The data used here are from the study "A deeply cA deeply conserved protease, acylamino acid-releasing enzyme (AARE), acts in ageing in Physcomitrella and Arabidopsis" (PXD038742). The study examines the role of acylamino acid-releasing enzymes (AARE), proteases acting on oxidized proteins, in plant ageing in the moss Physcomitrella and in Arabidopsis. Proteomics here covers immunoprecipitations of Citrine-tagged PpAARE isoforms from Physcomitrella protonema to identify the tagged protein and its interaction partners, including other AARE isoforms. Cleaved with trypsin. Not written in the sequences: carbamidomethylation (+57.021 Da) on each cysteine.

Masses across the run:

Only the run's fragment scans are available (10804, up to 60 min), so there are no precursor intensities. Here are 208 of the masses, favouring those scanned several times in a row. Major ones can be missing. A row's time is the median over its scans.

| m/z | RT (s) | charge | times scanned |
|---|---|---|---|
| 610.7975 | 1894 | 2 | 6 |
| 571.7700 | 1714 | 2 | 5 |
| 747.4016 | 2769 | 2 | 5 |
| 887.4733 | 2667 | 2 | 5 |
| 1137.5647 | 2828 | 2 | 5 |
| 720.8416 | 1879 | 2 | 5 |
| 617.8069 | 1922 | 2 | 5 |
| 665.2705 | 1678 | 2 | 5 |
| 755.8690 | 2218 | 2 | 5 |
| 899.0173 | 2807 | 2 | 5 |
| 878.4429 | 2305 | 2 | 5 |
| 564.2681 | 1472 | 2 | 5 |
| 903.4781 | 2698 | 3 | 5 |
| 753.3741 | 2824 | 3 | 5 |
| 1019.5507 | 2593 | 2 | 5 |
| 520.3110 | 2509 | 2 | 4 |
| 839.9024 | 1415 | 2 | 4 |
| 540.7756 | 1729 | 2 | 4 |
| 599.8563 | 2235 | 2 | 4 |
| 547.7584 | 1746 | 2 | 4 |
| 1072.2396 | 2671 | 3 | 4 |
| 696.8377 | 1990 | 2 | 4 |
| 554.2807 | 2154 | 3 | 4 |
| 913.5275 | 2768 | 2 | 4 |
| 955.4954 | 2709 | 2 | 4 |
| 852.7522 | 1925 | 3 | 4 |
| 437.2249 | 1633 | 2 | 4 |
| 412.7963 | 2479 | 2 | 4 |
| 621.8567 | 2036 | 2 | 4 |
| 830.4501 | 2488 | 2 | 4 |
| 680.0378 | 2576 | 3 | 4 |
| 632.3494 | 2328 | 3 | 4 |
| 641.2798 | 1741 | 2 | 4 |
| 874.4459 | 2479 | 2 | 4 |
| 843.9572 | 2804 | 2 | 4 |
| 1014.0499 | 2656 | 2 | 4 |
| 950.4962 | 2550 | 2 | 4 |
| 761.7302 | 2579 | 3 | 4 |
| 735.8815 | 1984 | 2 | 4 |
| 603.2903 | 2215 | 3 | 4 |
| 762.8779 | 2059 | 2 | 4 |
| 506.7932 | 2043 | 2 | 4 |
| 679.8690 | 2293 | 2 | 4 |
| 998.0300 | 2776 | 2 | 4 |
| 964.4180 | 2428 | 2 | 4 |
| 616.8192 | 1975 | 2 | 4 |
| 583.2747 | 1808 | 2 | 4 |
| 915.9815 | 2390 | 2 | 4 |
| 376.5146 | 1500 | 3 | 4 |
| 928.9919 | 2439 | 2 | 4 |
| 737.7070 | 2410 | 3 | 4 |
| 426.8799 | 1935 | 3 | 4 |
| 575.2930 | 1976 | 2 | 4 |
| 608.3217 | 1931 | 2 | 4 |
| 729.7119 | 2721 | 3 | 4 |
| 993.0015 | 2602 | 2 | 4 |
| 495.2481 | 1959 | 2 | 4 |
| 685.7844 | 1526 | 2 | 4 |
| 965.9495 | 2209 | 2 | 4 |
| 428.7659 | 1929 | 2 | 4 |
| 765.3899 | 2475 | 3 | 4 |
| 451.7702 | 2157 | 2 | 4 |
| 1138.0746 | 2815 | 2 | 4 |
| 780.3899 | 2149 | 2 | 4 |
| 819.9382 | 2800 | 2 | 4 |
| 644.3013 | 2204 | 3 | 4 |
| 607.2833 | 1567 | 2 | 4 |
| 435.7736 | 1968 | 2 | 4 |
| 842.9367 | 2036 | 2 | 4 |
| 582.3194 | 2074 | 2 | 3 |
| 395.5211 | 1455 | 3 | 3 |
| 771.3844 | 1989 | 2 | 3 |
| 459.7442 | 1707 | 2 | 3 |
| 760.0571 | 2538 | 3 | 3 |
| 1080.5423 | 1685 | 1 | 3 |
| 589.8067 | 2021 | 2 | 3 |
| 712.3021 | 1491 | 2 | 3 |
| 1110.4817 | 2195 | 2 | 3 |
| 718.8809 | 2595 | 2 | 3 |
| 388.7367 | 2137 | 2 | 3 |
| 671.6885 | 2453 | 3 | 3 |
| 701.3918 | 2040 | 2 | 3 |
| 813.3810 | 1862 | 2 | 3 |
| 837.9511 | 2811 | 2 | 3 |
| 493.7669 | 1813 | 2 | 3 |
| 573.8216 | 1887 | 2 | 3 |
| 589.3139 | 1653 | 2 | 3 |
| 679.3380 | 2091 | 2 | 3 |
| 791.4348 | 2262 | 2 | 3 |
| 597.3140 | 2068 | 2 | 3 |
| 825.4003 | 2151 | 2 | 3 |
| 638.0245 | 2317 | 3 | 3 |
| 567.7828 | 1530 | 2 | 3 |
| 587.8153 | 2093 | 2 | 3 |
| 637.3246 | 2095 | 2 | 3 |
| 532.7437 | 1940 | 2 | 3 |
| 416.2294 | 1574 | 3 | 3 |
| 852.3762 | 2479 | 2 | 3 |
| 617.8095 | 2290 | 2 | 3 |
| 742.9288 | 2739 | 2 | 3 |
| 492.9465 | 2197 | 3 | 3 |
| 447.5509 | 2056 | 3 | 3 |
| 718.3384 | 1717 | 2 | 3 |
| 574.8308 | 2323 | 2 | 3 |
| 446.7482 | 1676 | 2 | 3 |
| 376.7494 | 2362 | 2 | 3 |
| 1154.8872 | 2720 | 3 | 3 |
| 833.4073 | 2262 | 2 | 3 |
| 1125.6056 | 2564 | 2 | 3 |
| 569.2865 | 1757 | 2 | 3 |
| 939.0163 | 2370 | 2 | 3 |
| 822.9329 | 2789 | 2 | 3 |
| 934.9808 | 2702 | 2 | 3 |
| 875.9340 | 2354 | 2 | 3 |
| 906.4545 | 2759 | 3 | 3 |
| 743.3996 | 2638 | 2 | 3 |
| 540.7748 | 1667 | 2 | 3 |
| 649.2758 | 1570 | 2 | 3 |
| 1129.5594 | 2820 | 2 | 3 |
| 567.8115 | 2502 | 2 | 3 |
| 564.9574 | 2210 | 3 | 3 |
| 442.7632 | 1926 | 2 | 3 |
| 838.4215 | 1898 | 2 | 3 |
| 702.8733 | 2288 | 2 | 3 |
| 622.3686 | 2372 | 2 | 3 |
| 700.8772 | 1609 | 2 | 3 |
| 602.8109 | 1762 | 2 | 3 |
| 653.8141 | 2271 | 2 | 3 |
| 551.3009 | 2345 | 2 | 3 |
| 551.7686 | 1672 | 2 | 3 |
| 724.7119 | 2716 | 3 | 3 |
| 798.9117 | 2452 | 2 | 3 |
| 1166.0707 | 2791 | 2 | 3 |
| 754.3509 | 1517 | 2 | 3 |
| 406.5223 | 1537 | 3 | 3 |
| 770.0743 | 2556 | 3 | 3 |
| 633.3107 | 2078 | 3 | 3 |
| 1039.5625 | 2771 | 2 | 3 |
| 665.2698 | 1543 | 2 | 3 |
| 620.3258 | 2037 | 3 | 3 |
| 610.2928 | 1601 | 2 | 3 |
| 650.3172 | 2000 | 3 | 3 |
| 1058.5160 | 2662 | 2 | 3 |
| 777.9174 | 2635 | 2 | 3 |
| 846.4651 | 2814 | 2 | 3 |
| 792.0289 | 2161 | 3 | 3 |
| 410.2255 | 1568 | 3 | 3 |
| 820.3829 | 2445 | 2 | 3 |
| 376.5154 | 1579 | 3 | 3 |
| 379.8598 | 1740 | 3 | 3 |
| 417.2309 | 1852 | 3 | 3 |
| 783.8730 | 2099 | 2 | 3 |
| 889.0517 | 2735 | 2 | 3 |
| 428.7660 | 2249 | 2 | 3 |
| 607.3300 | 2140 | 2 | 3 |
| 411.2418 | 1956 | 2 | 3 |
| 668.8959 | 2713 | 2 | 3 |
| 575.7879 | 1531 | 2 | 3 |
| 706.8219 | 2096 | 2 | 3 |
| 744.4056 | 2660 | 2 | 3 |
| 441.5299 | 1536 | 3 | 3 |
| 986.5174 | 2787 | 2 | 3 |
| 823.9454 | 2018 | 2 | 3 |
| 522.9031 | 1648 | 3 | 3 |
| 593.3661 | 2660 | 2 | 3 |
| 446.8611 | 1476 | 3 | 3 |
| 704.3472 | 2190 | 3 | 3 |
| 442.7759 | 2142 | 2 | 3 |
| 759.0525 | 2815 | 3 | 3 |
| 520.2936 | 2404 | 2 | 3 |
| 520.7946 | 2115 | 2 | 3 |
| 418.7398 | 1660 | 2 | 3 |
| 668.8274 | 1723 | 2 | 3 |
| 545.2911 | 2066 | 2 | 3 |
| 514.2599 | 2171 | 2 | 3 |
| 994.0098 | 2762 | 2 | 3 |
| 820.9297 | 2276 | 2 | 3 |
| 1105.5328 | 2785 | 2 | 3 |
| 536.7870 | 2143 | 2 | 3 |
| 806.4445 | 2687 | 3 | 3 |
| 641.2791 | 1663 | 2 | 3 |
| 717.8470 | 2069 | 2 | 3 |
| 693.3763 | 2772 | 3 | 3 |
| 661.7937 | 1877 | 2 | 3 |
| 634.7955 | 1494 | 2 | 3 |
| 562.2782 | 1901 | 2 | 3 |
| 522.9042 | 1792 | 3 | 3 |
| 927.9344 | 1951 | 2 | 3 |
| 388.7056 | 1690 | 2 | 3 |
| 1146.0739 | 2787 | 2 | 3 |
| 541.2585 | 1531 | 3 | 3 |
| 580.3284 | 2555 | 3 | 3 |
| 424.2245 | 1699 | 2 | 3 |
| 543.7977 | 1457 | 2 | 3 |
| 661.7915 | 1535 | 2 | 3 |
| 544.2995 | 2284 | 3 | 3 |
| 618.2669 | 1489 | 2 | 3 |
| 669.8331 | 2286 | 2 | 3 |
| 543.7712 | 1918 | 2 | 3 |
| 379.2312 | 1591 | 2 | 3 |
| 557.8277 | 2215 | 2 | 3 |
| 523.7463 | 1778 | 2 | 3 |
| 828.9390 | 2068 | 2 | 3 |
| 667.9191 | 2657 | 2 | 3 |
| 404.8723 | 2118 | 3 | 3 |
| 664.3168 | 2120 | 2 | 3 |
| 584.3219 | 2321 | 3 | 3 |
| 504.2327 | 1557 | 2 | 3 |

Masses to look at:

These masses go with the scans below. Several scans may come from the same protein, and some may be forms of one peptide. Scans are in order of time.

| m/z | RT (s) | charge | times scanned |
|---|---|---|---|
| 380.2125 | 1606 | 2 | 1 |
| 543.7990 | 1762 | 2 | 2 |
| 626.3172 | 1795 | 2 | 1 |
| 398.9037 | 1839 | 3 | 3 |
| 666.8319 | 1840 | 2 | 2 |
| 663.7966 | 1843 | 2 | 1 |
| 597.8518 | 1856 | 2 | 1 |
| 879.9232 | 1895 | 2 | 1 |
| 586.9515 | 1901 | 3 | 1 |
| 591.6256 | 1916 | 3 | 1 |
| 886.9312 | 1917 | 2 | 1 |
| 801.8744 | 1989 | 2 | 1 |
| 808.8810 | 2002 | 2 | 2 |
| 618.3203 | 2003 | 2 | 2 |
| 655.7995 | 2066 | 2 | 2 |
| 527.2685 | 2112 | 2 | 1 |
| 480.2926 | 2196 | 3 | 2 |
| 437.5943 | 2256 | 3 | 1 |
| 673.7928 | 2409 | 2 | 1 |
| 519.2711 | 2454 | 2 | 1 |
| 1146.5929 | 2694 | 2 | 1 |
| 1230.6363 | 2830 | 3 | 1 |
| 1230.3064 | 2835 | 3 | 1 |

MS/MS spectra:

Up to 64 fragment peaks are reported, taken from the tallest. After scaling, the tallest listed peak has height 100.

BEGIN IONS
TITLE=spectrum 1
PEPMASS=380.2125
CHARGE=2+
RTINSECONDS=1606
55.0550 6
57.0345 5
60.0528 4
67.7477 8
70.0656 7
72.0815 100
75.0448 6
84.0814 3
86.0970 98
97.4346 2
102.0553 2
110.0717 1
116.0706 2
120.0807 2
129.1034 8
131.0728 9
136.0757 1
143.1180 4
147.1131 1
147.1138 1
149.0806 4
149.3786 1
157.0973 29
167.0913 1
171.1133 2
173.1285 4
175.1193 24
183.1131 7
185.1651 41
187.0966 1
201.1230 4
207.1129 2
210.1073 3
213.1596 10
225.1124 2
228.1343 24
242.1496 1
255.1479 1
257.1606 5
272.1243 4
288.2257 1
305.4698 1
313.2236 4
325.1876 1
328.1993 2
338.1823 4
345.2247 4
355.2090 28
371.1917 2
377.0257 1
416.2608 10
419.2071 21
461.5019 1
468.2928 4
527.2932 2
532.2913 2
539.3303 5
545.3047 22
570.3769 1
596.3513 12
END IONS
Peak annotations:
175.1193  y1 +R
419.2071  y3 +PM(+15.99)
532.2913  y4 +I
157.0973  b2 +VG
228.1343  b3 +A
355.2090  y3-CH4SO
468.2928  y4-CH4SO
539.3303  y5-CH4SO
596.3513  y6-CH4SO
129.1034  a2
242.1496  internal GAI
70.0656  imm P
72.0815  imm V
86.0970  imm L/I
Sequence: VGAIPM(+15.99)R
Probability correct: 0.80
Also possible: none close

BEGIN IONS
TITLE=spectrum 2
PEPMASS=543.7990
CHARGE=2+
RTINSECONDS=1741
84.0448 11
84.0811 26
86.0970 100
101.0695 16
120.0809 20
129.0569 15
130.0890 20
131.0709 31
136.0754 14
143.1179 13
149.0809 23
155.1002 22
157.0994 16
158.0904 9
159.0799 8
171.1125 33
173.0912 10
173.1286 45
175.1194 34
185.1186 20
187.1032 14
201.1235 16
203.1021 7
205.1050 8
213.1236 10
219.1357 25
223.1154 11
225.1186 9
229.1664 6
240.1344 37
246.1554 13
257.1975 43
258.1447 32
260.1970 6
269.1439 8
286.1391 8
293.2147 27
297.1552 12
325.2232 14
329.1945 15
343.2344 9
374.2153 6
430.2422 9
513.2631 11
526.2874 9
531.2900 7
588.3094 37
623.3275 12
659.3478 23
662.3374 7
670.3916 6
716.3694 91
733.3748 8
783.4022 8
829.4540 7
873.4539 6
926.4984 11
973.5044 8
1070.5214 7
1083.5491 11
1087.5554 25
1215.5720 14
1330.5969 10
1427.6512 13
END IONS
Peak annotations:
175.1194  y1 +R
329.1945  y3 +PG
430.2422  y4 +T
531.2900  y5 +T
588.3094  y6 +G
659.3478  y7 +A
716.3694  y8 +G
829.4540  y9 +I
973.5044  y11 +GS
171.1125  b2 +LG
258.1447  b3 +S
158.0904  y1-NH3
240.1344  b3-H2O
143.1179  a2
86.0970  imm L/I
Sequence: LGSIGAGTTPGR
Probability correct: 0.99
Also possible: none close

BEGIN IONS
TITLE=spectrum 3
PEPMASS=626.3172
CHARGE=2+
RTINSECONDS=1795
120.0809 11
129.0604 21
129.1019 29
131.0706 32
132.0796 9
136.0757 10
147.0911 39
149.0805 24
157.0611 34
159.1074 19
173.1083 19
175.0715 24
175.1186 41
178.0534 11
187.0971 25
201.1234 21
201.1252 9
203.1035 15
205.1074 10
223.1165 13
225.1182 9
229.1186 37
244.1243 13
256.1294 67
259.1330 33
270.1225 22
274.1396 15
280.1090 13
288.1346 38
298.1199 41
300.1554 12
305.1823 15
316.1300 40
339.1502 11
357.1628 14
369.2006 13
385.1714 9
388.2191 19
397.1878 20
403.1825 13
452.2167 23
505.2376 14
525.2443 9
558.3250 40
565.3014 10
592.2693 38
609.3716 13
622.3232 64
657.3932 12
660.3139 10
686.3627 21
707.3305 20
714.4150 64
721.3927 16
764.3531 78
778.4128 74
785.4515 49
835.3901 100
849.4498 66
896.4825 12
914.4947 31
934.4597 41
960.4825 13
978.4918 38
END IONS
Peak annotations:
305.1823  y3 +GTK
452.2167  y4 +M(+15.99)
565.3014  y5 +L
622.3232  y6 +G
721.3927  y7 +V
778.4128  y8 +G
849.4498  y9 +A
978.4918  y10 +E
175.0715  b2 +SS
274.1396  b3 +V
403.1825  b4 +E
129.1019  y1-H2O
388.2191  y4-CH4SO
558.3250  y6-CH4SO
657.3932  y7-CH4SO
714.4150  y8-CH4SO
785.4515  y9-CH4SO
914.4947  y10-CH4SO
960.4825  y10-H2O
157.0611  b2-H2O
256.1294  b3-H2O
385.1714  b4-H2O
300.1554  internal VEA
Sequence: SSVEAGVGLM(+15.99)GTK
Probability correct: 0.99
Also possible: none close

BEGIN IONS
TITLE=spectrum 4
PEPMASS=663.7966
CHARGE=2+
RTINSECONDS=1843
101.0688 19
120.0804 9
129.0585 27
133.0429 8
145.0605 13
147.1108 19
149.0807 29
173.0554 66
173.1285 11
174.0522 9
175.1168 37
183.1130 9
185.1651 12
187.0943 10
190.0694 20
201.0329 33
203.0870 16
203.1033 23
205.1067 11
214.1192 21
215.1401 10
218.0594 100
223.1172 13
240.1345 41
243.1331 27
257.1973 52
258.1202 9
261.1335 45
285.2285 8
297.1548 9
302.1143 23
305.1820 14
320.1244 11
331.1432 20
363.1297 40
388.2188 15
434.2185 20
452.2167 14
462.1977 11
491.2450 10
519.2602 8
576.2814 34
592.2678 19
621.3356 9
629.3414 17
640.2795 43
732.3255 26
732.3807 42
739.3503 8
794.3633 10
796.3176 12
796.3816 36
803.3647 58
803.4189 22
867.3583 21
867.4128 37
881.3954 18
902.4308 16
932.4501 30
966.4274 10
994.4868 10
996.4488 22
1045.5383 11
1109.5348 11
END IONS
Peak annotations:
147.1108  y1 +K
305.1820  y3 +GT
452.2167  y4 +M(+15.99)
640.2795  y6 +GM
739.3503  y7 +V
867.4128  y9 +AG
996.4488  y10 +E
1109.5348  y11 +L
218.0594  b2 +GC
331.1432  b3 +L
388.2188  y4-CH4SO
519.2602  y5-CH4SO
576.2814  y6-CH4SO
932.4501  y10-CH4SO
1045.5383  y11-CH4SO
214.1192  internal GVG
133.0429  imm C(cam)
Sequence: GCLEAGVGMM(+15.99)GTK
Probability correct: 0.95
Also possible: none close

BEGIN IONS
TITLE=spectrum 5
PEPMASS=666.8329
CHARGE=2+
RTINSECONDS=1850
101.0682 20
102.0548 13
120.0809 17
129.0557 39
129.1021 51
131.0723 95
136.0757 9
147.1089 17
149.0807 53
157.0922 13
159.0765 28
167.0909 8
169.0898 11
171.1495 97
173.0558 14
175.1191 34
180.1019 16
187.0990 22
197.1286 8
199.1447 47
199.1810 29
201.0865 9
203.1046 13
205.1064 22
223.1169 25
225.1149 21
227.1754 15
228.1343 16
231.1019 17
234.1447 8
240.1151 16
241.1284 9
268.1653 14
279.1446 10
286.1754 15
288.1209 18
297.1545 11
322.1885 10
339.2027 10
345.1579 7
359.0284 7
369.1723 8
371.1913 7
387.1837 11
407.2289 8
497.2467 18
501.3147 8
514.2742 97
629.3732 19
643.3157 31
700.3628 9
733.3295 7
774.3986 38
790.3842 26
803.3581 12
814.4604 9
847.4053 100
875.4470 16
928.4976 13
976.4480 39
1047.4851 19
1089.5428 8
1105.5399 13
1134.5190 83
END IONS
Peak annotations:
175.1191  y1 +R
514.2742  y4 +PNQ
643.3157  y5 +E
790.3842  y6 +F
847.4053  y7 +G
976.4480  y8 +E
1047.4851  y9 +A
1134.5190  y10 +S
199.1447  b2 +VV
286.1754  b3 +S
497.2467  y4-NH3
387.1837  y6-NH3++
268.1653  b3-H2O
339.2027  b4-H2O
171.1495  a2
159.0765  internal SA
201.0865  internal AE
288.1209  internal SAE
102.0548  imm E
120.0809  imm F
Sequence: VVSAEGFEPNQR
Probability correct: 0.99
Also possible: none close

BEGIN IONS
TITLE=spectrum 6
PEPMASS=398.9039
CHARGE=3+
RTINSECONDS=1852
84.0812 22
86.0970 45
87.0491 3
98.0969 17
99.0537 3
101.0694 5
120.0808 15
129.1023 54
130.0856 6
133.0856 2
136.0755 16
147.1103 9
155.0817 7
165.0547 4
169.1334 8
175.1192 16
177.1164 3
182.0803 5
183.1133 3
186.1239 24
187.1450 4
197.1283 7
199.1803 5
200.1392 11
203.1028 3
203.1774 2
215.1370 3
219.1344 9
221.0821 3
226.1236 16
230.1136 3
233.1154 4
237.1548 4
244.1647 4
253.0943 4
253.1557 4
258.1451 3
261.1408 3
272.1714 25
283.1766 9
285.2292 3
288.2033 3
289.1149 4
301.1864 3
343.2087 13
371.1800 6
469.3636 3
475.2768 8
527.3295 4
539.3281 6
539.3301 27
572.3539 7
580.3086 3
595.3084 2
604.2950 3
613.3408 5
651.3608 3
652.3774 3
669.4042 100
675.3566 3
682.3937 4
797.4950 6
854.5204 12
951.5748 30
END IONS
Peak annotations:
175.1192  y1 +R
288.2033  y2 +L
572.3539  y5 +GNL
669.4042  y6 +P
797.4950  y7 +K
854.5204  y8 +G
951.5748  y9 +P
652.3774  y6-NH3
283.1766  internal PGK
84.0812  imm K-NH3
86.0970  imm L/I
Sequence: GSVPGKPGNLLR
Probability correct: 0.99
Also possible: none close

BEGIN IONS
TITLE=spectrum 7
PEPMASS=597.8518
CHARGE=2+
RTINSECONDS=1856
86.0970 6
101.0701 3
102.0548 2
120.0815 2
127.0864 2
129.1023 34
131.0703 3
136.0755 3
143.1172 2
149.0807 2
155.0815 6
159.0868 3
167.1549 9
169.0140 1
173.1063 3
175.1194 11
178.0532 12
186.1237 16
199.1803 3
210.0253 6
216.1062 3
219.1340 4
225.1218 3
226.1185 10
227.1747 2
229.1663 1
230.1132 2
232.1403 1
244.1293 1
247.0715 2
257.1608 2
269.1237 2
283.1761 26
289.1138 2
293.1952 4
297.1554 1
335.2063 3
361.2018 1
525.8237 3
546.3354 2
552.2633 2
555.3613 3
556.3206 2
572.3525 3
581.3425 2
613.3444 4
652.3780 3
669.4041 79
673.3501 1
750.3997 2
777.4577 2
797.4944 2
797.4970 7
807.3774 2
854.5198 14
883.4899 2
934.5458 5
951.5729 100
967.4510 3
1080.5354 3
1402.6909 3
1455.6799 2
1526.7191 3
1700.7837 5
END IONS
Same neutral mass as scan 6, at another charge and at about the same time. Shared peaks include that scan's y1, y5, y6, y7, y8 and y9.
Peak annotations:
175.1194  y1 +R
572.3525  y5
669.4041  y6 +P
335.2063  y6++
797.4970  y7 +K
854.5198  y8 +G
951.5729  y9 +P
525.8237  y10++ +V
244.1293  b3 +GSV
652.3780  y6-NH3
934.5458  y9-NH3
226.1185  b3-H2O
127.0864  internal PG-CO
155.0815  internal PG
186.1237  internal GK
199.1803  internal LL-CO
227.1747  internal LL
269.1237  internal PGN
283.1761  internal PGK
86.0970  imm L/I
Sequence: GSVPGKPGNLLR
Probability correct: 0.99
Also possible: none close

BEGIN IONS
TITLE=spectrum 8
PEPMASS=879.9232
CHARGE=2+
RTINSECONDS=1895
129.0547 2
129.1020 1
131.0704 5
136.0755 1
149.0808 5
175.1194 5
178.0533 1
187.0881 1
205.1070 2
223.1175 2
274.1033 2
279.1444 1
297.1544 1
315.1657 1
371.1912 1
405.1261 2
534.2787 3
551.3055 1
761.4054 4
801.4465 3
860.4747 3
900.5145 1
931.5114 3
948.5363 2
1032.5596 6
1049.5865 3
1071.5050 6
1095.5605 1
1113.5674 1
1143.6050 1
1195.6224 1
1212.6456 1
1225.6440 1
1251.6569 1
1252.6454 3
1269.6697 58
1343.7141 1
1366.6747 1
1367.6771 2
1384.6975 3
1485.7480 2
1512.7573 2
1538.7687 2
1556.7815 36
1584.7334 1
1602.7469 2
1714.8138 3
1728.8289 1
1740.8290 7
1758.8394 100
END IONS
Peak annotations:
175.1194  y1 +R
551.3055  y4 +GYR
948.5363  y8
1049.5865  y9 +T
1212.6456  y10 +Y
1269.6697  y11 +G
1384.6975  y12 +D
1485.7480  y13 +T
1556.7815  y14 +A
274.1033  b3 +SDA
1584.7334  b15
534.2787  y4-NH3
761.4054  y6-NH3
860.4747  y7-NH3
931.5114  y8-NH3
1032.5596  y9-NH3
1195.6224  y10-NH3
1251.6569  y11-H2O
1252.6454  y11-NH3
1366.6747  y12-H2O
1367.6771  y12-NH3
1538.7687  y14-H2O
1758.8394  precursor
136.0755  imm Y
Sequence: SDATDGYTAVQVGYRR
Probability correct: 0.99
Also possible: none close

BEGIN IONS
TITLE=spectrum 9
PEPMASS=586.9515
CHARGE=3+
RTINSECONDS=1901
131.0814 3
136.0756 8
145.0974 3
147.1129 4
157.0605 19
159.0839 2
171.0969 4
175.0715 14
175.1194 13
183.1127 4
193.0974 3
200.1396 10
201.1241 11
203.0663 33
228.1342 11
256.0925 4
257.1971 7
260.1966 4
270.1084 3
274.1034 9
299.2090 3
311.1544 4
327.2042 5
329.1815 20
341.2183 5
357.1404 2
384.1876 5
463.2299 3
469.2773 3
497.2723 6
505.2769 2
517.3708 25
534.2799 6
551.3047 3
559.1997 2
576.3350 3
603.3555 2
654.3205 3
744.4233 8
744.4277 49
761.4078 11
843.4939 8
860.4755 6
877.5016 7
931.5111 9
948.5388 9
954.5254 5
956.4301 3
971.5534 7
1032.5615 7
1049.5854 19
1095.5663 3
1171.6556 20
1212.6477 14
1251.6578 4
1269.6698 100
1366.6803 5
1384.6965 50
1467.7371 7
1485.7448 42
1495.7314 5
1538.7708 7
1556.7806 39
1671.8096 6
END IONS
Same neutral mass as scan 8, in a different charge state and at about the same time. The peaks in common include that scan's y4, y8, y9, y10, y11, y12, y13 and y14.
Peak annotations:
175.1194  y1 +R
551.3047  y4 +GYR
877.5016  y7 +VQV
948.5388  y8 +A
1049.5854  y9 +T
1212.6477  y10 +Y
1269.6698  y11 +G
1384.6965  y12 +D
1485.7448  y13 +T
1556.7806  y14 +A
1671.8096  y15 +D
203.0663  b2 +SD
274.1034  b3 +A
534.2799  y4-NH3
761.4078  y6-NH3
860.4755  y7-NH3
931.5111  y8-NH3
1032.5615  y9-NH3
1251.6578  y11-H2O
1366.6803  y12-H2O
1467.7371  y13-H2O
1538.7708  y14-H2O
256.0925  b3-H2O
357.1404  b4-H2O
175.0715  a2
200.1396  internal VQ-CO
228.1342  internal VQ
327.2042  internal VQV
136.0756  imm Y
Sequence: SDATDGYTAVQVGYRR
Probability correct: 0.99
Also possible: none close
Probably co-isolated: TVQVPATNITK, charge 2, m/z 586.34; its peaks: y1 147.1129, b2 201.1241, b3 329.1815, y5 576.3350, y7 744.4233, y8 843.4939, y9 971.5534

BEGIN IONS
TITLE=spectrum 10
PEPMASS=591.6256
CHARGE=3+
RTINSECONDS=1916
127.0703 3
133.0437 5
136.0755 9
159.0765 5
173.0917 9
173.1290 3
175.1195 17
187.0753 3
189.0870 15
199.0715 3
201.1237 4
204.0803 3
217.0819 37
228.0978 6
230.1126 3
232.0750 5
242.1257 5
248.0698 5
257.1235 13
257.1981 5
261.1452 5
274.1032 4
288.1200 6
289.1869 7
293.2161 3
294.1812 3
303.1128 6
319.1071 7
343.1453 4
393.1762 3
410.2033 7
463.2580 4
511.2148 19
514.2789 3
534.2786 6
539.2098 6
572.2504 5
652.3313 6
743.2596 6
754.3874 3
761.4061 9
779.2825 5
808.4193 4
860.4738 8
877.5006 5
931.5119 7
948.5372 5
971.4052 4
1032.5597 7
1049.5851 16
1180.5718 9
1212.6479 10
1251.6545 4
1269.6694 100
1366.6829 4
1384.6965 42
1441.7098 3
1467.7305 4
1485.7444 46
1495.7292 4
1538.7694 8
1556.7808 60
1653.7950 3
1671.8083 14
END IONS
Peak annotations:
175.1195  y1 +R
877.5006  y7
948.5372  y8 +A
1049.5851  y9 +T
1212.6479  y10 +Y
1269.6694  y11 +G
1384.6965  y12 +D
1485.7444  y13 +T
1556.7808  y14 +A
1671.8083  y15 +D
217.0819  b2 +TD
288.1200  b3 +A
534.2786  y4-NH3
761.4061  y6-NH3
860.4738  y7-NH3
931.5119  y8-NH3
1032.5597  y9-NH3
1251.6545  y11-H2O
1366.6829  y12-H2O
1467.7305  y13-H2O
1538.7694  y14-H2O
1653.7950  y15-H2O
199.0715  b2-H2O
189.0870  a2
173.0917  internal AT
274.1032  internal TDG
393.1762  internal GYTA
136.0755  imm Y
Sequence: TDATDGYTAVQVGYRR
Probability correct: 0.99
Also possible: none close

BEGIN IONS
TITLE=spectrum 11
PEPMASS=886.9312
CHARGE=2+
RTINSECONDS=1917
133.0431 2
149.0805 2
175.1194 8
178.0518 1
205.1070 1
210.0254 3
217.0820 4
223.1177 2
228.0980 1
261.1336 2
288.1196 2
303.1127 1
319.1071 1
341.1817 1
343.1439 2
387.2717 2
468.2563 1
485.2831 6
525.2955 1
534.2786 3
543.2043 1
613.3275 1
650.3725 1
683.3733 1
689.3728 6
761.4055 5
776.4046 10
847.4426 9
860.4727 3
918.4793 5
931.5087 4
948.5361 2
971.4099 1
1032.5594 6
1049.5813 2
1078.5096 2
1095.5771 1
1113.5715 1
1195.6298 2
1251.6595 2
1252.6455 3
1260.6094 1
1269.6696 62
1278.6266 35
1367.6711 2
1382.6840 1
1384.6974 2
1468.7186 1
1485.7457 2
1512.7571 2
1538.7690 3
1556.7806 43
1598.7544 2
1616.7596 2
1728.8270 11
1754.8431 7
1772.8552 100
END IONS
Same neutral mass as scan 10, at another charge and at about the same time. Recurring here: that scan's b3, y1, y8, y9, y11, y12, y13 and y14.
Peak annotations:
175.1194  y1 +R
650.3725  y5
948.5361  y8 +AVQ
1049.5813  y9 +T
525.2955  y9++
1269.6696  y11 +GY
1384.6974  y12 +D
1485.7457  y13 +T
1556.7806  y14 +A
217.0820  b2 +TD
288.1196  b3 +A
1598.7544  b15
534.2786  y4-NH3
761.4055  y6-NH3
860.4727  y7-NH3
931.5087  y8-NH3
1032.5594  y9-NH3
1195.6298  y10-NH3
1251.6595  y11-H2O
1252.6455  y11-NH3
1367.6711  y12-NH3
1468.7186  y13-NH3
1538.7690  y14-H2O
543.2043  b6-H2O
1772.8552  precursor
Sequence: TDATDGYTAVQVGYRR
Probability correct: 0.99
Also possible: none close

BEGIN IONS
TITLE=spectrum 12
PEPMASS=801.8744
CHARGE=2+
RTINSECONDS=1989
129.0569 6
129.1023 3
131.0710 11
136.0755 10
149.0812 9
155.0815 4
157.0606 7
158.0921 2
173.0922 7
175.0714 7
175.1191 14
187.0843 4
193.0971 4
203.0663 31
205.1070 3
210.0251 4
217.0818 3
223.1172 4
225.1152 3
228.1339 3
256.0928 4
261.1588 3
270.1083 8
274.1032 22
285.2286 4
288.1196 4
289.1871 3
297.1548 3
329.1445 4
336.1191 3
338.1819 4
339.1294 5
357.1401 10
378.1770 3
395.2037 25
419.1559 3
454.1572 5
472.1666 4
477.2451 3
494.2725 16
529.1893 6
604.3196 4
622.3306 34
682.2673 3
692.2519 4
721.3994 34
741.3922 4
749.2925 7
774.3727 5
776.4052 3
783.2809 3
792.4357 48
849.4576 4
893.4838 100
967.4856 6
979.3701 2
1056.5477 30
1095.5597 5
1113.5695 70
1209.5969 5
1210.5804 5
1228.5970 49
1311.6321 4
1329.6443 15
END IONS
Compared with scan 8, the neutral mass is about 156.10 Da lighter. Recurring here: scan 8's b3 and y1. Moved by the same mass: that scan's y4 to 395.2037 (y3 here), y8 to 792.4357 (y7 here), y9 to 893.4838 (y8 here), y10 to 1056.5477 (y9 here), y11 to 1113.5695 (y10 here).
Peak annotations:
175.1191  y1 +R
338.1819  y2 +Y
395.2037  y3 +G
494.2725  y4 +V
622.3306  y5 +Q
721.3994  y6 +V
792.4357  y7 +A
893.4838  y8 +T
1056.5477  y9 +Y
1113.5695  y10 +G
1228.5970  y11 +D
1329.6443  y12 +T
203.0663  b2 +SD
274.1032  b3 +A
158.0921  y1-NH3
378.1770  y3-NH3
477.2451  y4-NH3
1095.5597  y10-H2O
1210.5804  y11-H2O
1311.6321  y12-H2O
256.0928  b3-H2O
357.1401  b4-H2O
472.1666  b5-H2O
529.1893  b6-H2O
692.2519  b7-H2O
175.0714  a2
155.0815  internal AT-H2O
173.0922  internal AT
217.0818  internal TD
228.1339  internal VQ
270.1083  internal DAT-H2O
288.1196  internal DAT
336.1191  internal DGY
136.0755  imm Y
Sequence: SDATDGYTAVQVGYR
Probability correct: 0.99
Also possible: none close

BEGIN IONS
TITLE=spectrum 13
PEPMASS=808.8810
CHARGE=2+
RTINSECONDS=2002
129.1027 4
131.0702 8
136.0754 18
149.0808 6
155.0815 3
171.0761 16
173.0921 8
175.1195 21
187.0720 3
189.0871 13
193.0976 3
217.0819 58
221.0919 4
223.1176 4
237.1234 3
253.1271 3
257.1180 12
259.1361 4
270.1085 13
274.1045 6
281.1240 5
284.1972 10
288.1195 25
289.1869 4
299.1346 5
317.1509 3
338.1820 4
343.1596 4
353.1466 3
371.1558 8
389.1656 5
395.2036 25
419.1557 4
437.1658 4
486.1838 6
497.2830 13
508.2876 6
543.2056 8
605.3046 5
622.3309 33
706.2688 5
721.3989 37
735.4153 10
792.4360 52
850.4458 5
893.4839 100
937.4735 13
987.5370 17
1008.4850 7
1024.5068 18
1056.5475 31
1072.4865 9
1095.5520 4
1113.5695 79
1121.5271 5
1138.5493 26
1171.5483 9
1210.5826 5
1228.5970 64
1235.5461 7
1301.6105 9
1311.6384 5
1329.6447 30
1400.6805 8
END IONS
Against scan 11, the neutral mass is about 156.10 Da lighter. Shared peaks include that scan's b2, b3 and y1. Moved by the same mass: that scan's y8 to 792.4360 (y7 here), y9 to 893.4839 (y8 here), y11 to 1113.5695 (y10 here), y12 to 1228.5970 (y11 here), y13 to 1329.6447 (y12 here).
Peak annotations:
175.1195  y1 +R
338.1820  y2 +Y
395.2036  y3 +G
622.3309  y5 +QV
721.3989  y6 +V
792.4360  y7 +A
893.4839  y8 +T
1056.5475  y9 +Y
1113.5695  y10 +G
1228.5970  y11 +D
1329.6447  y12 +T
1400.6805  y13 +A
217.0819  b2 +TD
288.1195  b3 +A
389.1656  b4 +T
605.3046  y5-NH3
1095.5520  y10-H2O
1210.5826  y11-H2O
1311.6384  y12-H2O
270.1085  b3-H2O
371.1558  b4-H2O
486.1838  b5-H2O
543.2056  b6-H2O
706.2688  b7-H2O
189.0871  a2
155.0815  internal AT-H2O
173.0921  internal AT
187.0720  internal DA
193.0976  internal GY-CO
221.0919  internal GY
274.1045  internal TDG
437.1658  internal TDGY
136.0754  imm Y
Sequence: TDATDGYTAVQVGYR
Probability correct: 0.99
Also possible: none close
Probably co-isolated: VALVYGQM(+15.99)NEPPGAR, charge 2, m/z 809.41; its peaks: b3 284.1972, y5 497.2830, y10 1072.4865, b10 1121.5271, y11 1235.5461

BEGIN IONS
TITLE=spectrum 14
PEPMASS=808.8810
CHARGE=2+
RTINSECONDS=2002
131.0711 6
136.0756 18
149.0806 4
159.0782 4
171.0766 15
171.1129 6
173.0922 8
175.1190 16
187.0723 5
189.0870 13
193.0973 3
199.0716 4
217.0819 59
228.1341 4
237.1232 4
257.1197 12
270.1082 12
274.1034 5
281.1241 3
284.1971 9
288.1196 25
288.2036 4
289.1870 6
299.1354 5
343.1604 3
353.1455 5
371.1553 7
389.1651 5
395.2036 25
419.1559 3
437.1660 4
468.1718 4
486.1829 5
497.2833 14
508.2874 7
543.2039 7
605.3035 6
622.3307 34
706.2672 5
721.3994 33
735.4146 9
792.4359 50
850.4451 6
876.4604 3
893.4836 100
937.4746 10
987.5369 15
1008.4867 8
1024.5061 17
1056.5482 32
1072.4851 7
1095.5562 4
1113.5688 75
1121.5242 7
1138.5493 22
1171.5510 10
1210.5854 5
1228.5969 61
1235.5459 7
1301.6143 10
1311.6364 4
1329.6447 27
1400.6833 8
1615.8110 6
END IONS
Same precursor as scan 13 and at about the same time. The peaks in common include scan 13's y6, y7, y8, y9, y10, y11, y12 and y13.
Peak annotations:
175.1190  y1 +R
395.2036  y3 +GY
622.3307  y5 +QV
721.3994  y6 +V
792.4359  y7 +A
893.4836  y8 +T
1056.5482  y9 +Y
1113.5688  y10 +G
1228.5969  y11 +D
1329.6447  y12 +T
1400.6833  y13 +A
217.0819  b2 +TD
288.1196  b3 +A
389.1651  b4 +T
605.3035  y5-NH3
876.4604  y8-NH3
1095.5562  y10-H2O
1210.5854  y11-H2O
1311.6364  y12-H2O
199.0716  b2-H2O
270.1082  b3-H2O
371.1553  b4-H2O
486.1829  b5-H2O
543.2039  b6-H2O
706.2672  b7-H2O
189.0870  a2
159.0782  internal DA-CO
173.0922  internal AT
187.0723  internal DA
228.1341  internal VQ
274.1034  internal TDG
437.1660  internal TDGY
136.0756  imm Y
Sequence: TDATDGYTAVQVGYR
Probability correct: 0.99
Also possible: none close
Probably co-isolated: VALVYGQM(+15.99)NEPPGAR, charge 2, m/z 809.41; its peaks: b2 171.1129, b3 284.1971, y5 497.2833, y10 1072.4851, b10 1121.5242, y11 1235.5459

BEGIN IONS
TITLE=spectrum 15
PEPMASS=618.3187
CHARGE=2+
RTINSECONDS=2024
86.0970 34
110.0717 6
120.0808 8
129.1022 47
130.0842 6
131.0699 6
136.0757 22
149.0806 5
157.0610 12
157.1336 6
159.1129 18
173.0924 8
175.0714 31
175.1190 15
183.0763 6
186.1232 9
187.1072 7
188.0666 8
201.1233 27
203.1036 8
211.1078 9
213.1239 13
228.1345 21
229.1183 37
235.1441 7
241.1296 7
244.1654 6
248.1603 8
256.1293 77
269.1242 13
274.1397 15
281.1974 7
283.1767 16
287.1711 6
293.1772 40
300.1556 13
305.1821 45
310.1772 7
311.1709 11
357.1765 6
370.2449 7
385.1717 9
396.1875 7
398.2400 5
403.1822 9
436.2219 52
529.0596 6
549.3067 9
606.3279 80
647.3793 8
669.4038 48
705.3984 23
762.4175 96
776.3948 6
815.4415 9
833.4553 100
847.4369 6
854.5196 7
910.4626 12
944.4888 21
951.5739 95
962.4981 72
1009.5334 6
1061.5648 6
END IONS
Relative to scan 3, this peptide measures about 16.00 Da lighter. Shared peaks include scan 3's b2, b3, b4 and y3. Moved by the same mass: that scan's y4 to 436.2219, y5 to 549.3067, y6 to 606.3279, y7 to 705.3984, y8 to 762.4175.
Peak annotations:
248.1603  y2 +TK
305.1821  y3 +G
436.2219  y4 +M
549.3067  y5 +L
606.3279  y6 +G
705.3984  y7 +V
762.4175  y8 +G
833.4553  y9 +A
962.4981  y10 +E
1061.5648  y11 +V
175.0714  b2 +SS
274.1397  b3 +V
403.1822  b4 +E
129.1022  y1-H2O
130.0842  y1-NH3
287.1711  y3-H2O
815.4415  y9-H2O
944.4888  y10-H2O
157.0610  b2-H2O
256.1293  b3-H2O
385.1717  b4-H2O
159.1129  internal SV-CO
187.1072  internal SV
201.1233  internal VE-CO
211.1078  internal VE-H2O
228.1345  internal AGV
229.1183  internal VE
300.1556  internal VEA
357.1765  internal VEAG
86.0970  imm L/I
Sequence: SSVEAGVGLMGTK
Probability correct: 0.99
Also possible: none close

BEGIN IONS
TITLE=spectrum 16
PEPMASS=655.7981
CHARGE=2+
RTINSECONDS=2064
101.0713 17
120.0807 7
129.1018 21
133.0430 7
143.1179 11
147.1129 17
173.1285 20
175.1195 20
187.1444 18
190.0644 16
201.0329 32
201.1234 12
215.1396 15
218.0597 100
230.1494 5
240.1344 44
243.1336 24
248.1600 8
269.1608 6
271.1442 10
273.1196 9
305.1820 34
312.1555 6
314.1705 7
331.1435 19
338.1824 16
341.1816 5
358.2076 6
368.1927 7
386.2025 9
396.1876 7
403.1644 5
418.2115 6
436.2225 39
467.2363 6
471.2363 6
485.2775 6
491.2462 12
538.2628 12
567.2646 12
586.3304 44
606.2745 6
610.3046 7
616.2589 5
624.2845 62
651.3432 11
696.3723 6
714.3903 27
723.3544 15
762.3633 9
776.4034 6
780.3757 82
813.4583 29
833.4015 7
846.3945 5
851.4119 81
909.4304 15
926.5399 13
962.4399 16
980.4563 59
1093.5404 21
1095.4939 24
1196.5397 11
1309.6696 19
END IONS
Against scan 4, the neutral mass is about 16.00 Da lighter. Shared peaks include scan 4's b2, b3, y1 and y3. Moved by the same mass: scan 4's y4 to 436.2225, y6 to 624.2845, y7 to 723.3544, y9 to 851.4119, y10 to 980.4563.
Peak annotations:
147.1129  y1 +K
248.1600  y2 +T
305.1820  y3 +G
436.2225  y4 +M
567.2646  y5 +M
624.2845  y6 +G
723.3544  y7 +V
780.3757  y8 +G
851.4119  y9 +A
980.4563  y10 +E
1093.5404  y11 +L
218.0597  b2 +GC
331.1435  b3 +L
129.1018  y1-H2O
230.1494  y2-H2O
418.2115  y4-H2O
606.2745  y6-H2O
762.3633  y8-H2O
833.4015  y9-H2O
962.4399  y10-H2O
538.2628  y11-H2O++
190.0644  a2
215.1396  internal LE-CO
243.1336  internal LE
314.1705  internal LEA
403.1644  internal CLE
133.0430  imm C(cam)
Sequence: GCLEAGVGMMGTK
Probability correct: 0.99
Also possible: none close

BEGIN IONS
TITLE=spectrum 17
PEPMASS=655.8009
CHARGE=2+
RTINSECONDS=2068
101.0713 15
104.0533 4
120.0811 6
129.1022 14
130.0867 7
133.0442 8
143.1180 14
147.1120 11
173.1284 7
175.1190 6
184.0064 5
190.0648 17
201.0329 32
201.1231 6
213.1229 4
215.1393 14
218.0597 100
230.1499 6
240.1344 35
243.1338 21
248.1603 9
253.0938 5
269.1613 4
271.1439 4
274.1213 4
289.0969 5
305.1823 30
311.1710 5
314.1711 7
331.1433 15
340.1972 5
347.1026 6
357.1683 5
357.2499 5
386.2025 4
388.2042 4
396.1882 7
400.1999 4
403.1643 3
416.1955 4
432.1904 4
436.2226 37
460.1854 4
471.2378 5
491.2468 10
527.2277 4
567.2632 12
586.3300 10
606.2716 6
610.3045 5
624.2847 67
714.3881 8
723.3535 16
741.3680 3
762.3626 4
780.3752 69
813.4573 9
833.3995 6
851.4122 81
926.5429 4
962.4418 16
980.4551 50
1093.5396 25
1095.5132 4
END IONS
The same precursor as scan 16 and at about the same time. Shared peaks include that scan's y4, y5, y6, y7, y8, y9, y10 and y11.
Peak annotations:
147.1120  y1 +K
248.1603  y2 +T
305.1823  y3 +G
436.2226  y4 +M
567.2632  y5 +M
624.2847  y6 +G
723.3535  y7 +V
780.3752  y8 +G
851.4122  y9 +A
980.4551  y10 +E
1093.5396  y11 +L
218.0597  b2 +GC
331.1433  b3 +L
460.1854  b4 +E
129.1022  y1-H2O
130.0867  y1-NH3
230.1499  y2-H2O
606.2716  y6-H2O
762.3626  y8-H2O
833.3995  y9-H2O
962.4418  y10-H2O
190.0648  a2
432.1904  a4
215.1393  internal LE-CO
243.1338  internal LE
274.1213  internal CL
314.1711  internal LEA
403.1643  internal CLE
104.0533  imm M
133.0442  imm C(cam)
Sequence: GCLEAGVGMMGTK
Probability correct: 0.99
Also possible: none close

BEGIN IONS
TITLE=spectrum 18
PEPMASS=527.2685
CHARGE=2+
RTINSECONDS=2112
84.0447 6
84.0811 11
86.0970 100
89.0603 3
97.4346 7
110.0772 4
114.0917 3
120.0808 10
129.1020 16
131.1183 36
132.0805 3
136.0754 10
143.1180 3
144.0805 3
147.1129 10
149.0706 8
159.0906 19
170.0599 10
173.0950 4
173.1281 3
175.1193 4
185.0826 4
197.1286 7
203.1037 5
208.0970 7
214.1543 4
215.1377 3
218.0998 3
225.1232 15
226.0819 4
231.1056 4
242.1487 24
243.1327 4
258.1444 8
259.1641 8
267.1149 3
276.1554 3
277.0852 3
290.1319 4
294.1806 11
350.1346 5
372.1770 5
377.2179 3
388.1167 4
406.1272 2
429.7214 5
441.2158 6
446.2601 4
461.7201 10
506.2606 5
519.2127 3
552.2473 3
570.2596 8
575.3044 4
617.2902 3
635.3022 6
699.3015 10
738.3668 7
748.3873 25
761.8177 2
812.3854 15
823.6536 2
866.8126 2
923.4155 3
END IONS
Peak annotations:
147.1129  y1 +K
294.1806  y2 +F
441.2158  y3 +M(+15.99)
570.2596  y4 +E
699.3015  y5 +E
812.3854  y6 +L
242.1487  b2 +LQ
129.1020  y1-H2O
377.2179  y3-CH4SO
506.2606  y4-CH4SO
552.2473  y4-H2O
635.3022  y5-CH4SO
748.3873  y6-CH4SO
923.4155  y7-NH3
461.7201  y7-H2O++
225.1232  b2-NH3
214.1543  a2
215.1377  internal LE-CO
243.1327  internal LE
277.0852  internal EM(+15.99)
372.1770  internal LEE
388.1167  internal EEM(+15.99)-H2O
406.1272  internal EEM(+15.99)
519.2127  internal LEEM(+15.99)
84.0447  imm E-H2O
84.0811  imm K-NH3
86.0970  imm L/I
120.0808  imm F
Sequence: LQLEEM(+15.99)FK
Probability correct: 0.99
Also possible: none close

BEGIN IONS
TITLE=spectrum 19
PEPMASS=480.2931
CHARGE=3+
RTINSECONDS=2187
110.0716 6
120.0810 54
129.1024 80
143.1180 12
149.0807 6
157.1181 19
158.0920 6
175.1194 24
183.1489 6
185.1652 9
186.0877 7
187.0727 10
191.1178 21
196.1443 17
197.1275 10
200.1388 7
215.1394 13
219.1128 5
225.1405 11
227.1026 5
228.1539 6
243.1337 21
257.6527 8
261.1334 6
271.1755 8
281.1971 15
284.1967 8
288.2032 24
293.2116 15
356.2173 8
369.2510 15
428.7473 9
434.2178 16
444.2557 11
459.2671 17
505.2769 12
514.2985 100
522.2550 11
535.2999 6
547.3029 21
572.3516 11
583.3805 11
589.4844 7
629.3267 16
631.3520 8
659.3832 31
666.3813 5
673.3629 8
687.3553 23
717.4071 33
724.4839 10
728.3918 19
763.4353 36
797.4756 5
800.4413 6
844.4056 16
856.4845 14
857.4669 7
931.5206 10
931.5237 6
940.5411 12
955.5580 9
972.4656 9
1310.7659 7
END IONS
Peak annotations:
175.1194  y1 +R
288.2032  y2 +L
514.2985  y4 +PE
257.6527  y4++
629.3267  y5 +D
728.3918  y6 +V
856.4845  y7 +K
428.7473  y7++
955.5580  y8 +V
1310.7659  y11 +LEI
583.3805  b5
158.0920  y1-NH3
271.1755  y2-NH3
356.2173  internal LEI
Sequence: KLEIVKVDPELR
Probability correct: 0.99
Also possible: none close
Probably co-isolated: VGLGWATPR, charge 2, m/z 478.77; its peaks: y4 444.2557, y6 687.3553, y7 800.4413, y8 857.4669

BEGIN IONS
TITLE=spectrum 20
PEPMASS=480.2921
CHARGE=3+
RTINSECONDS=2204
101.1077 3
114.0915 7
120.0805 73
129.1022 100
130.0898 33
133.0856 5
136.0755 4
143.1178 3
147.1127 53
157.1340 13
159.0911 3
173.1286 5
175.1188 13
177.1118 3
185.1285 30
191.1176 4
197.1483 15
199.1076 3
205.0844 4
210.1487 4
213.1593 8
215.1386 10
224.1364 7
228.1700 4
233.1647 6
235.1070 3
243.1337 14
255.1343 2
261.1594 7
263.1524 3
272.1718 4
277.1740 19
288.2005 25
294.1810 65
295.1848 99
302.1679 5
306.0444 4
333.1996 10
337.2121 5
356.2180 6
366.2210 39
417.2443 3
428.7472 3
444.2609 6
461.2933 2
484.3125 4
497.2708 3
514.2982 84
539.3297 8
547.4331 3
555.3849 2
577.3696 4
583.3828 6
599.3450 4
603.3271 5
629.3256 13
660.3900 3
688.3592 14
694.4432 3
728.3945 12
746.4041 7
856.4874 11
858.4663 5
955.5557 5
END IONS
Same precursor as scan 19 and at about the same time. Shared peaks include that scan's y1, y2, y4, y5, y6, y7, y7++ and y8.
Peak annotations:
175.1188  y1 +R
288.2005  y2 +L
417.2443  y3 +E
514.2982  y4 +P
629.3256  y5 +D
728.3945  y6 +V
856.4874  y7 +K
428.7472  y7++
955.5557  y8 +V
599.3450  y10++ +EI
484.3125  b4
583.3828  b5 +V
497.2708  y4-NH3
177.1118  b3-H2O++
694.4432  b6-NH3
101.1077  a1
555.3849  a5
356.2180  internal LEI
Sequence: KLEIVKVDPELR
Probability correct: 0.99
Also possible: none close

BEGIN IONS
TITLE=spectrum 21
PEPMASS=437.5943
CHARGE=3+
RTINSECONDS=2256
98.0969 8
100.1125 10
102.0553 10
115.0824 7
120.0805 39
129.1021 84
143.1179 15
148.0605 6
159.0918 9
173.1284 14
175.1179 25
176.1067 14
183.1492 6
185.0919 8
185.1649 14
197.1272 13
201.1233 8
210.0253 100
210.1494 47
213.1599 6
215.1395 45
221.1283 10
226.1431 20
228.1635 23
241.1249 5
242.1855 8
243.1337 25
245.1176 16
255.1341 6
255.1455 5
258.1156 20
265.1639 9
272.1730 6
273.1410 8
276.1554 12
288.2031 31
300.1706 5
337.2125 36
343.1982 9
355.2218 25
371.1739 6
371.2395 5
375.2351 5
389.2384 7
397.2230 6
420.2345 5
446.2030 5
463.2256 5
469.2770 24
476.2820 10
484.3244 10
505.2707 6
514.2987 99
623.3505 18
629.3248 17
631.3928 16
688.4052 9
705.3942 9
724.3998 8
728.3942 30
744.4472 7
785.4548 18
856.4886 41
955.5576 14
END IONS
Against scan 20, this peptide measures about 128.09 Da lighter. The peaks in common include scan 20's y1, y2, y4, y5, y6, y7 and y8.
Peak annotations:
175.1179  y1 +R
288.2031  y2 +L
514.2987  y4 +PE
629.3248  y5 +D
728.3942  y6 +V
856.4886  y7 +K
955.5576  y8 +V
243.1337  b2 +LE
420.2345  y7-NH3++
469.2770  y8-H2O++
215.1395  a2
343.1982  internal KVD
102.0553  imm E
Sequence: LEIVKVDPELR
Probability correct: 0.99
Also possible: none close

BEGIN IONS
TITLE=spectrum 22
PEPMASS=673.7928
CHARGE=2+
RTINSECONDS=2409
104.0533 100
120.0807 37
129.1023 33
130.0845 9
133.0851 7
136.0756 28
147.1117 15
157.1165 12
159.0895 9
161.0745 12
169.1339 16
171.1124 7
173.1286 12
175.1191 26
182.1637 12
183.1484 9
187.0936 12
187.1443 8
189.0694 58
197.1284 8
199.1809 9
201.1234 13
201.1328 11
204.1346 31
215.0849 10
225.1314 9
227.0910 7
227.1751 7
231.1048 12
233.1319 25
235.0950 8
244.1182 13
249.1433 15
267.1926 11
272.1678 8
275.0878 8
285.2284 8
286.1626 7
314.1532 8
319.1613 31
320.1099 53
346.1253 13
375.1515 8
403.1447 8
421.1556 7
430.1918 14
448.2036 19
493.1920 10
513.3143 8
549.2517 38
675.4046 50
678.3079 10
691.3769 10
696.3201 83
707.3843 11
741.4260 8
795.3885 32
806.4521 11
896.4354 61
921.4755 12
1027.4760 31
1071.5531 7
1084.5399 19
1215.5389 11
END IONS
Peak annotations:
147.1117  y1 +K
204.1346  y2 +G
319.1613  y3 +D
448.2036  y4 +E
549.2517  y5 +T
696.3201  y6 +F
795.3885  y7 +V
896.4354  y8 +T
1027.4760  y9 +M
1215.5389  y11 +GM
189.0694  b2 +MG
320.1099  b3 +M
129.1023  y1-H2O
130.0845  y1-NH3
430.1918  y4-H2O
678.3079  y6-H2O
161.0745  a2
173.1286  internal TV-CO
201.1234  internal TV
346.1253  internal TED
403.1447  internal TEDG
421.1556  internal GMMT
493.1920  internal FTED
104.0533  imm M
120.0807  imm F
Sequence: MGMMTVFTEDGK
Probability correct: 0.99
Also possible: none close
Probably co-isolated: M(+15.99)IYDVNSALFR, charge 2, m/z 672.84; its peaks: y1 175.1191, y6 707.3843, y7 806.4521, y8 921.4755, y9 1084.5399

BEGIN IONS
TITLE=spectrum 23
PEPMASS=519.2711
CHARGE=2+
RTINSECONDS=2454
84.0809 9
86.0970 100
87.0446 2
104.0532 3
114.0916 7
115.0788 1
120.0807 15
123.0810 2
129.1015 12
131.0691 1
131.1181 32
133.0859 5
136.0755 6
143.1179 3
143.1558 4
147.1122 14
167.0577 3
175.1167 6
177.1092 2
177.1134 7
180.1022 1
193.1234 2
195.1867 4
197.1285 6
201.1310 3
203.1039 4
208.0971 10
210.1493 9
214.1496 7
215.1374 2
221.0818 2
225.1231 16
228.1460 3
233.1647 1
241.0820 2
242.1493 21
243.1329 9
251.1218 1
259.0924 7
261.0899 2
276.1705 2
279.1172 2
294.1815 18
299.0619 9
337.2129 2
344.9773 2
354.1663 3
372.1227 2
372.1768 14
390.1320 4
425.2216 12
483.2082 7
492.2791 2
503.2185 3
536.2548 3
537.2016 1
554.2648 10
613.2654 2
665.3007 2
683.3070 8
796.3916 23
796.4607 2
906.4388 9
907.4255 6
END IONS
Relative to scan 18, this peptide measures about 15.99 Da lighter. The peaks in common include scan 18's b2, y1 and y2. Shifted by that mass: that scan's y3 to 425.2216, y4 to 554.2648, y5 to 683.3070, y6 to 796.3916.
Peak annotations:
147.1122  y1 +K
294.1815  y2 +F
425.2216  y3 +M
554.2648  y4 +E
683.3070  y5 +E
796.3916  y6 +L
242.1493  b2 +LQ
129.1015  y1-H2O
276.1705  y2-H2O
536.2548  y4-H2O
665.3007  y5-H2O
906.4388  y7-H2O
907.4255  y7-NH3
225.1231  b2-NH3
215.1374  internal LE-CO
241.0820  internal EE-H2O
243.1329  internal LE
251.1218  internal MF-CO
259.0924  internal EE
261.0899  internal EM
279.1172  internal MF
354.1663  internal LEE-H2O
372.1227  internal EEM-H2O
372.1768  internal LEE
390.1320  internal EEM
503.2185  internal LEEM
537.2016  internal EEMF
84.0809  imm K-NH3
86.0970  imm L/I
104.0532  imm M
120.0807  imm F
Sequence: LQLEEMFK
Probability correct: 0.99
Also possible: none close

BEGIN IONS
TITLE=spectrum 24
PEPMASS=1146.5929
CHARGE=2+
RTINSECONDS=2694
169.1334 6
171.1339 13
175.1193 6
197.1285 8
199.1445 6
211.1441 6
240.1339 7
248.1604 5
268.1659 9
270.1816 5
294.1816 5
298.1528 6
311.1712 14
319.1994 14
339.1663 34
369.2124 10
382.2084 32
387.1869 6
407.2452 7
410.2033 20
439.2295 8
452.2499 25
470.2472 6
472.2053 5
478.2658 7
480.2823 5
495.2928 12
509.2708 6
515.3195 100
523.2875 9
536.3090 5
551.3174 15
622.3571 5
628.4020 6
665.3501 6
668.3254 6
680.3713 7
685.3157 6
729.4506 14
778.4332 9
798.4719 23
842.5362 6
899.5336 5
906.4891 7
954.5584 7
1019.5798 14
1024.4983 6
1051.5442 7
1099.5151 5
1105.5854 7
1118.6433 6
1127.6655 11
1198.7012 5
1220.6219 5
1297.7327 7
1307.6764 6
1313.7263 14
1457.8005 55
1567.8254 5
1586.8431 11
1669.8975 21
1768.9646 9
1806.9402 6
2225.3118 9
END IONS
Peak annotations:
294.1816  y2 +FK
536.3090  y4 +EI
665.3501  y5 +E
778.4332  y6 +L
906.4891  y7 +Q
1019.5798  y8 +L
1118.6433  y9 +V
1457.8005  y12 +PNQ
1586.8431  y13 +E
1806.9402  y15 +GY
199.1445  b2 +VV
268.1659  b3-H2O
Sequence: VVSAEGYEPNQVLQLEEIFK
Probability correct: 0.99
Also possible: none close

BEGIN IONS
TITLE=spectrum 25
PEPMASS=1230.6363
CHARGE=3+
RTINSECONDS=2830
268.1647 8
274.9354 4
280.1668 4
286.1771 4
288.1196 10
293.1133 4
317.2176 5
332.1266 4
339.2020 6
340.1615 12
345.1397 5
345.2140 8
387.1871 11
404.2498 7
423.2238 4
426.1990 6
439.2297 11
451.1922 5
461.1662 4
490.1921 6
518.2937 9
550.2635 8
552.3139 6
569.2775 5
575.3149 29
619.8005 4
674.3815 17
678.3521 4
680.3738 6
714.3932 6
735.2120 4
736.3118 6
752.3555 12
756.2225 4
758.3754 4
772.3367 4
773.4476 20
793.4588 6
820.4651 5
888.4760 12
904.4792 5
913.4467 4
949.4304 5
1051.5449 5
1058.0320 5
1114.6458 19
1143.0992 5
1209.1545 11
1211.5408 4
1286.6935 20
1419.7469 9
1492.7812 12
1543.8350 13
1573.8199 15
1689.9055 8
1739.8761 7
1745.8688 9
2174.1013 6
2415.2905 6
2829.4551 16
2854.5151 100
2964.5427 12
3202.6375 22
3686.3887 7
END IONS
Peak annotations:
317.2176  y3 +IGK
404.2498  y4 +S
518.2937  y5 +N
575.3149  y6 +G
674.3815  y7 +V
773.4476  y8 +V
888.4760  y9 +D
1114.6458  y11 +LI
1286.6935  y13 +GD
1543.8350  y15 +KE
2854.5151  y26
1573.8199  y28++ +YE
1745.8688  y32++
286.1771  b3 +VVS
1143.0992  y21-H2O++
268.1647  b3-H2O
339.2020  b4-H2O
288.1196  internal SAE
293.1133  internal YE
340.1615  internal PNQ
345.1397  internal SAEG
387.1871  internal VSAE
439.2297  internal PNQV
552.3139  internal PNQVL
680.3738  internal PNQVLQ
Sequence: VVSAEGYEPNQVLQLEEIFKEGDLIDVVGNSIGK selected as M+1
Probability correct: 0.90
Also possible: none close

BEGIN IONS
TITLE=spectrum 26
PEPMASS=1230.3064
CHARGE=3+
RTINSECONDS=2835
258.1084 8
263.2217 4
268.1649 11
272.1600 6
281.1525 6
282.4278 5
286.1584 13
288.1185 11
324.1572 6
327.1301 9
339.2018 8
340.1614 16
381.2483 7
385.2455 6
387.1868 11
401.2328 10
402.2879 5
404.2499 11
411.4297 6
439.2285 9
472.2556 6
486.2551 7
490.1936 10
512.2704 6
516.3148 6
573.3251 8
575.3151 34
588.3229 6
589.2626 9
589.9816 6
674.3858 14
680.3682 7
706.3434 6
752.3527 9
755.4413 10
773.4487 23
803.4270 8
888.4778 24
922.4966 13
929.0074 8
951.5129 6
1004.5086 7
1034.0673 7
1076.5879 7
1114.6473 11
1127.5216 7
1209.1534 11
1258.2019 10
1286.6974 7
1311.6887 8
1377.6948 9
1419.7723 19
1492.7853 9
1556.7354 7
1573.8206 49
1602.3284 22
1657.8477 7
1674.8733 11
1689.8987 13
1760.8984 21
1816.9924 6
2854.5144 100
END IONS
Peak annotations:
404.2499  y4
575.3151  y6 +GN
674.3858  y7 +V
773.4487  y8 +V
888.4778  y9 +D
1114.6473  y11 +LI
1286.6974  y13 +GD
1258.2019  y23++
2854.5144  y26 +PNQ
1573.8206  y28++ +YE
1602.3284  y29++ +G
486.2551  b5
706.3434  b7 +GY
755.4413  y8-H2O
1657.8477  y30-H2O++
268.1649  b3-H2O
339.2018  b4-H2O
258.1084  internal AEG
288.1185  internal SAE
340.1614  internal PNQ
387.1868  internal VSAE
439.2285  internal PNQV
680.3682  internal PNQVLQ
Sequence: VVSAEGYEPNQVLQLEEIFKEGDLIDVVGNSIGK
Probability correct: 0.90
Also possible: none close

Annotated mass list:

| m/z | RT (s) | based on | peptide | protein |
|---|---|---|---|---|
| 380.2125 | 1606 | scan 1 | VGAIPM(+15.99)R (uncertain) | Large ribosomal subunit protein uL3c (A0A2K1J6M7), if the peptide is right |
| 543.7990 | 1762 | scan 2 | LGSIGAGTTPGR | Large ribosomal subunit protein uL3c (A0A2K1J6M7) |
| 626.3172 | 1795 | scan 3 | SSVEAGVGLM(+15.99)GTK | a variant or close relative of Large ribosomal subunit protein uL3c (A0A2K1J6M7) |
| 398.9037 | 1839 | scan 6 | GSVPGKPGNLLR | Large ribosomal subunit protein uL3c (A0A2K1J6M7) |
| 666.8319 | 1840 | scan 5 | VVSAEGFEPNQR | a variant or close relative of Large ribosomal subunit protein uL3c (A0A2K1J6M7) |
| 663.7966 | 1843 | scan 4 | GCLEAGVGMM(+15.99)GTK | Large ribosomal subunit protein uL3c (A0A2K1J6M7) |
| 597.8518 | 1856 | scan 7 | GSVPGKPGNLLR | Large ribosomal subunit protein uL3c (A0A2K1J6M7) |
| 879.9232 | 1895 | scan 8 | SDATDGYTAVQVGYRR | Large ribosomal subunit protein uL3c (A0A2K1J6M7) |
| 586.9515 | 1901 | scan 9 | SDATDGYTAVQVGYRR | Large ribosomal subunit protein uL3c (A0A2K1J6M7) |
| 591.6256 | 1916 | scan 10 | TDATDGYTAVQVGYRR | a variant or close relative of Large ribosomal subunit protein uL3c (A0A2K1J6M7) |
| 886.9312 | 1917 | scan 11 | TDATDGYTAVQVGYRR | a variant or close relative of Large ribosomal subunit protein uL3c (A0A2K1J6M7) |
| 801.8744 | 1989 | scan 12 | SDATDGYTAVQVGYR | Large ribosomal subunit protein uL3c (A0A2K1J6M7) |
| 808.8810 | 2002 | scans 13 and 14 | TDATDGYTAVQVGYR | a variant or close relative of Large ribosomal subunit protein uL3c (A0A2K1J6M7) |
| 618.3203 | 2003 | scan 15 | SSVEAGVGLMGTK | a variant or close relative of Large ribosomal subunit protein uL3c (A0A2K1J6M7) |
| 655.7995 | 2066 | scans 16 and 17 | GCLEAGVGMMGTK | Large ribosomal subunit protein uL3c (A0A2K1J6M7) |
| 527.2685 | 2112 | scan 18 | LQLEEM(+15.99)FK | a variant or close relative of Large ribosomal subunit protein uL3c (A0A2K1J6M7) |
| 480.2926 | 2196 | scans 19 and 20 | KLEIVKVDPELR | Large ribosomal subunit protein uL3c (A0A2K1J6M7) |
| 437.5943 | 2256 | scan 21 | LEIVKVDPELR | Large ribosomal subunit protein uL3c (A0A2K1J6M7) |
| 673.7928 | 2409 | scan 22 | MGMMTVFTEDGK | Large ribosomal subunit protein uL3c (A0A2K1J6M7) |
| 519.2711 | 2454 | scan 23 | LQLEEMFK | a variant or close relative of Large ribosomal subunit protein uL3c (A0A2K1J6M7) |
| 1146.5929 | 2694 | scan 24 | VVSAEGYEPNQVLQLEEIFK | Large ribosomal subunit protein uL3c (A0A2K1J6M7) |
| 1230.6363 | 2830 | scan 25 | VVSAEGYEPNQVLQLEEIFKEGDLIDVVGNSIGK selected as M+1 | Large ribosomal subunit protein uL3c (A0A2K1J6M7) |
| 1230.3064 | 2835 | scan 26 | VVSAEGYEPNQVLQLEEIFKEGDLIDVVGNSIGK | Large ribosomal subunit protein uL3c (A0A2K1J6M7) |

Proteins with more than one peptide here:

- Scans 2, 3, 4, 5, 6, 7, 8, 9, 10, 11, 12, 13, 14, 15, 16, 17, 18, 19, 20, 21, 22, 23, 24, 25 and 26: 15 peptides of Large ribosomal subunit protein uL3c (LOC112293294, A0A2K1J6M7, Physcomitrium patens) or of its close relatives. Scan 1 may belong here too.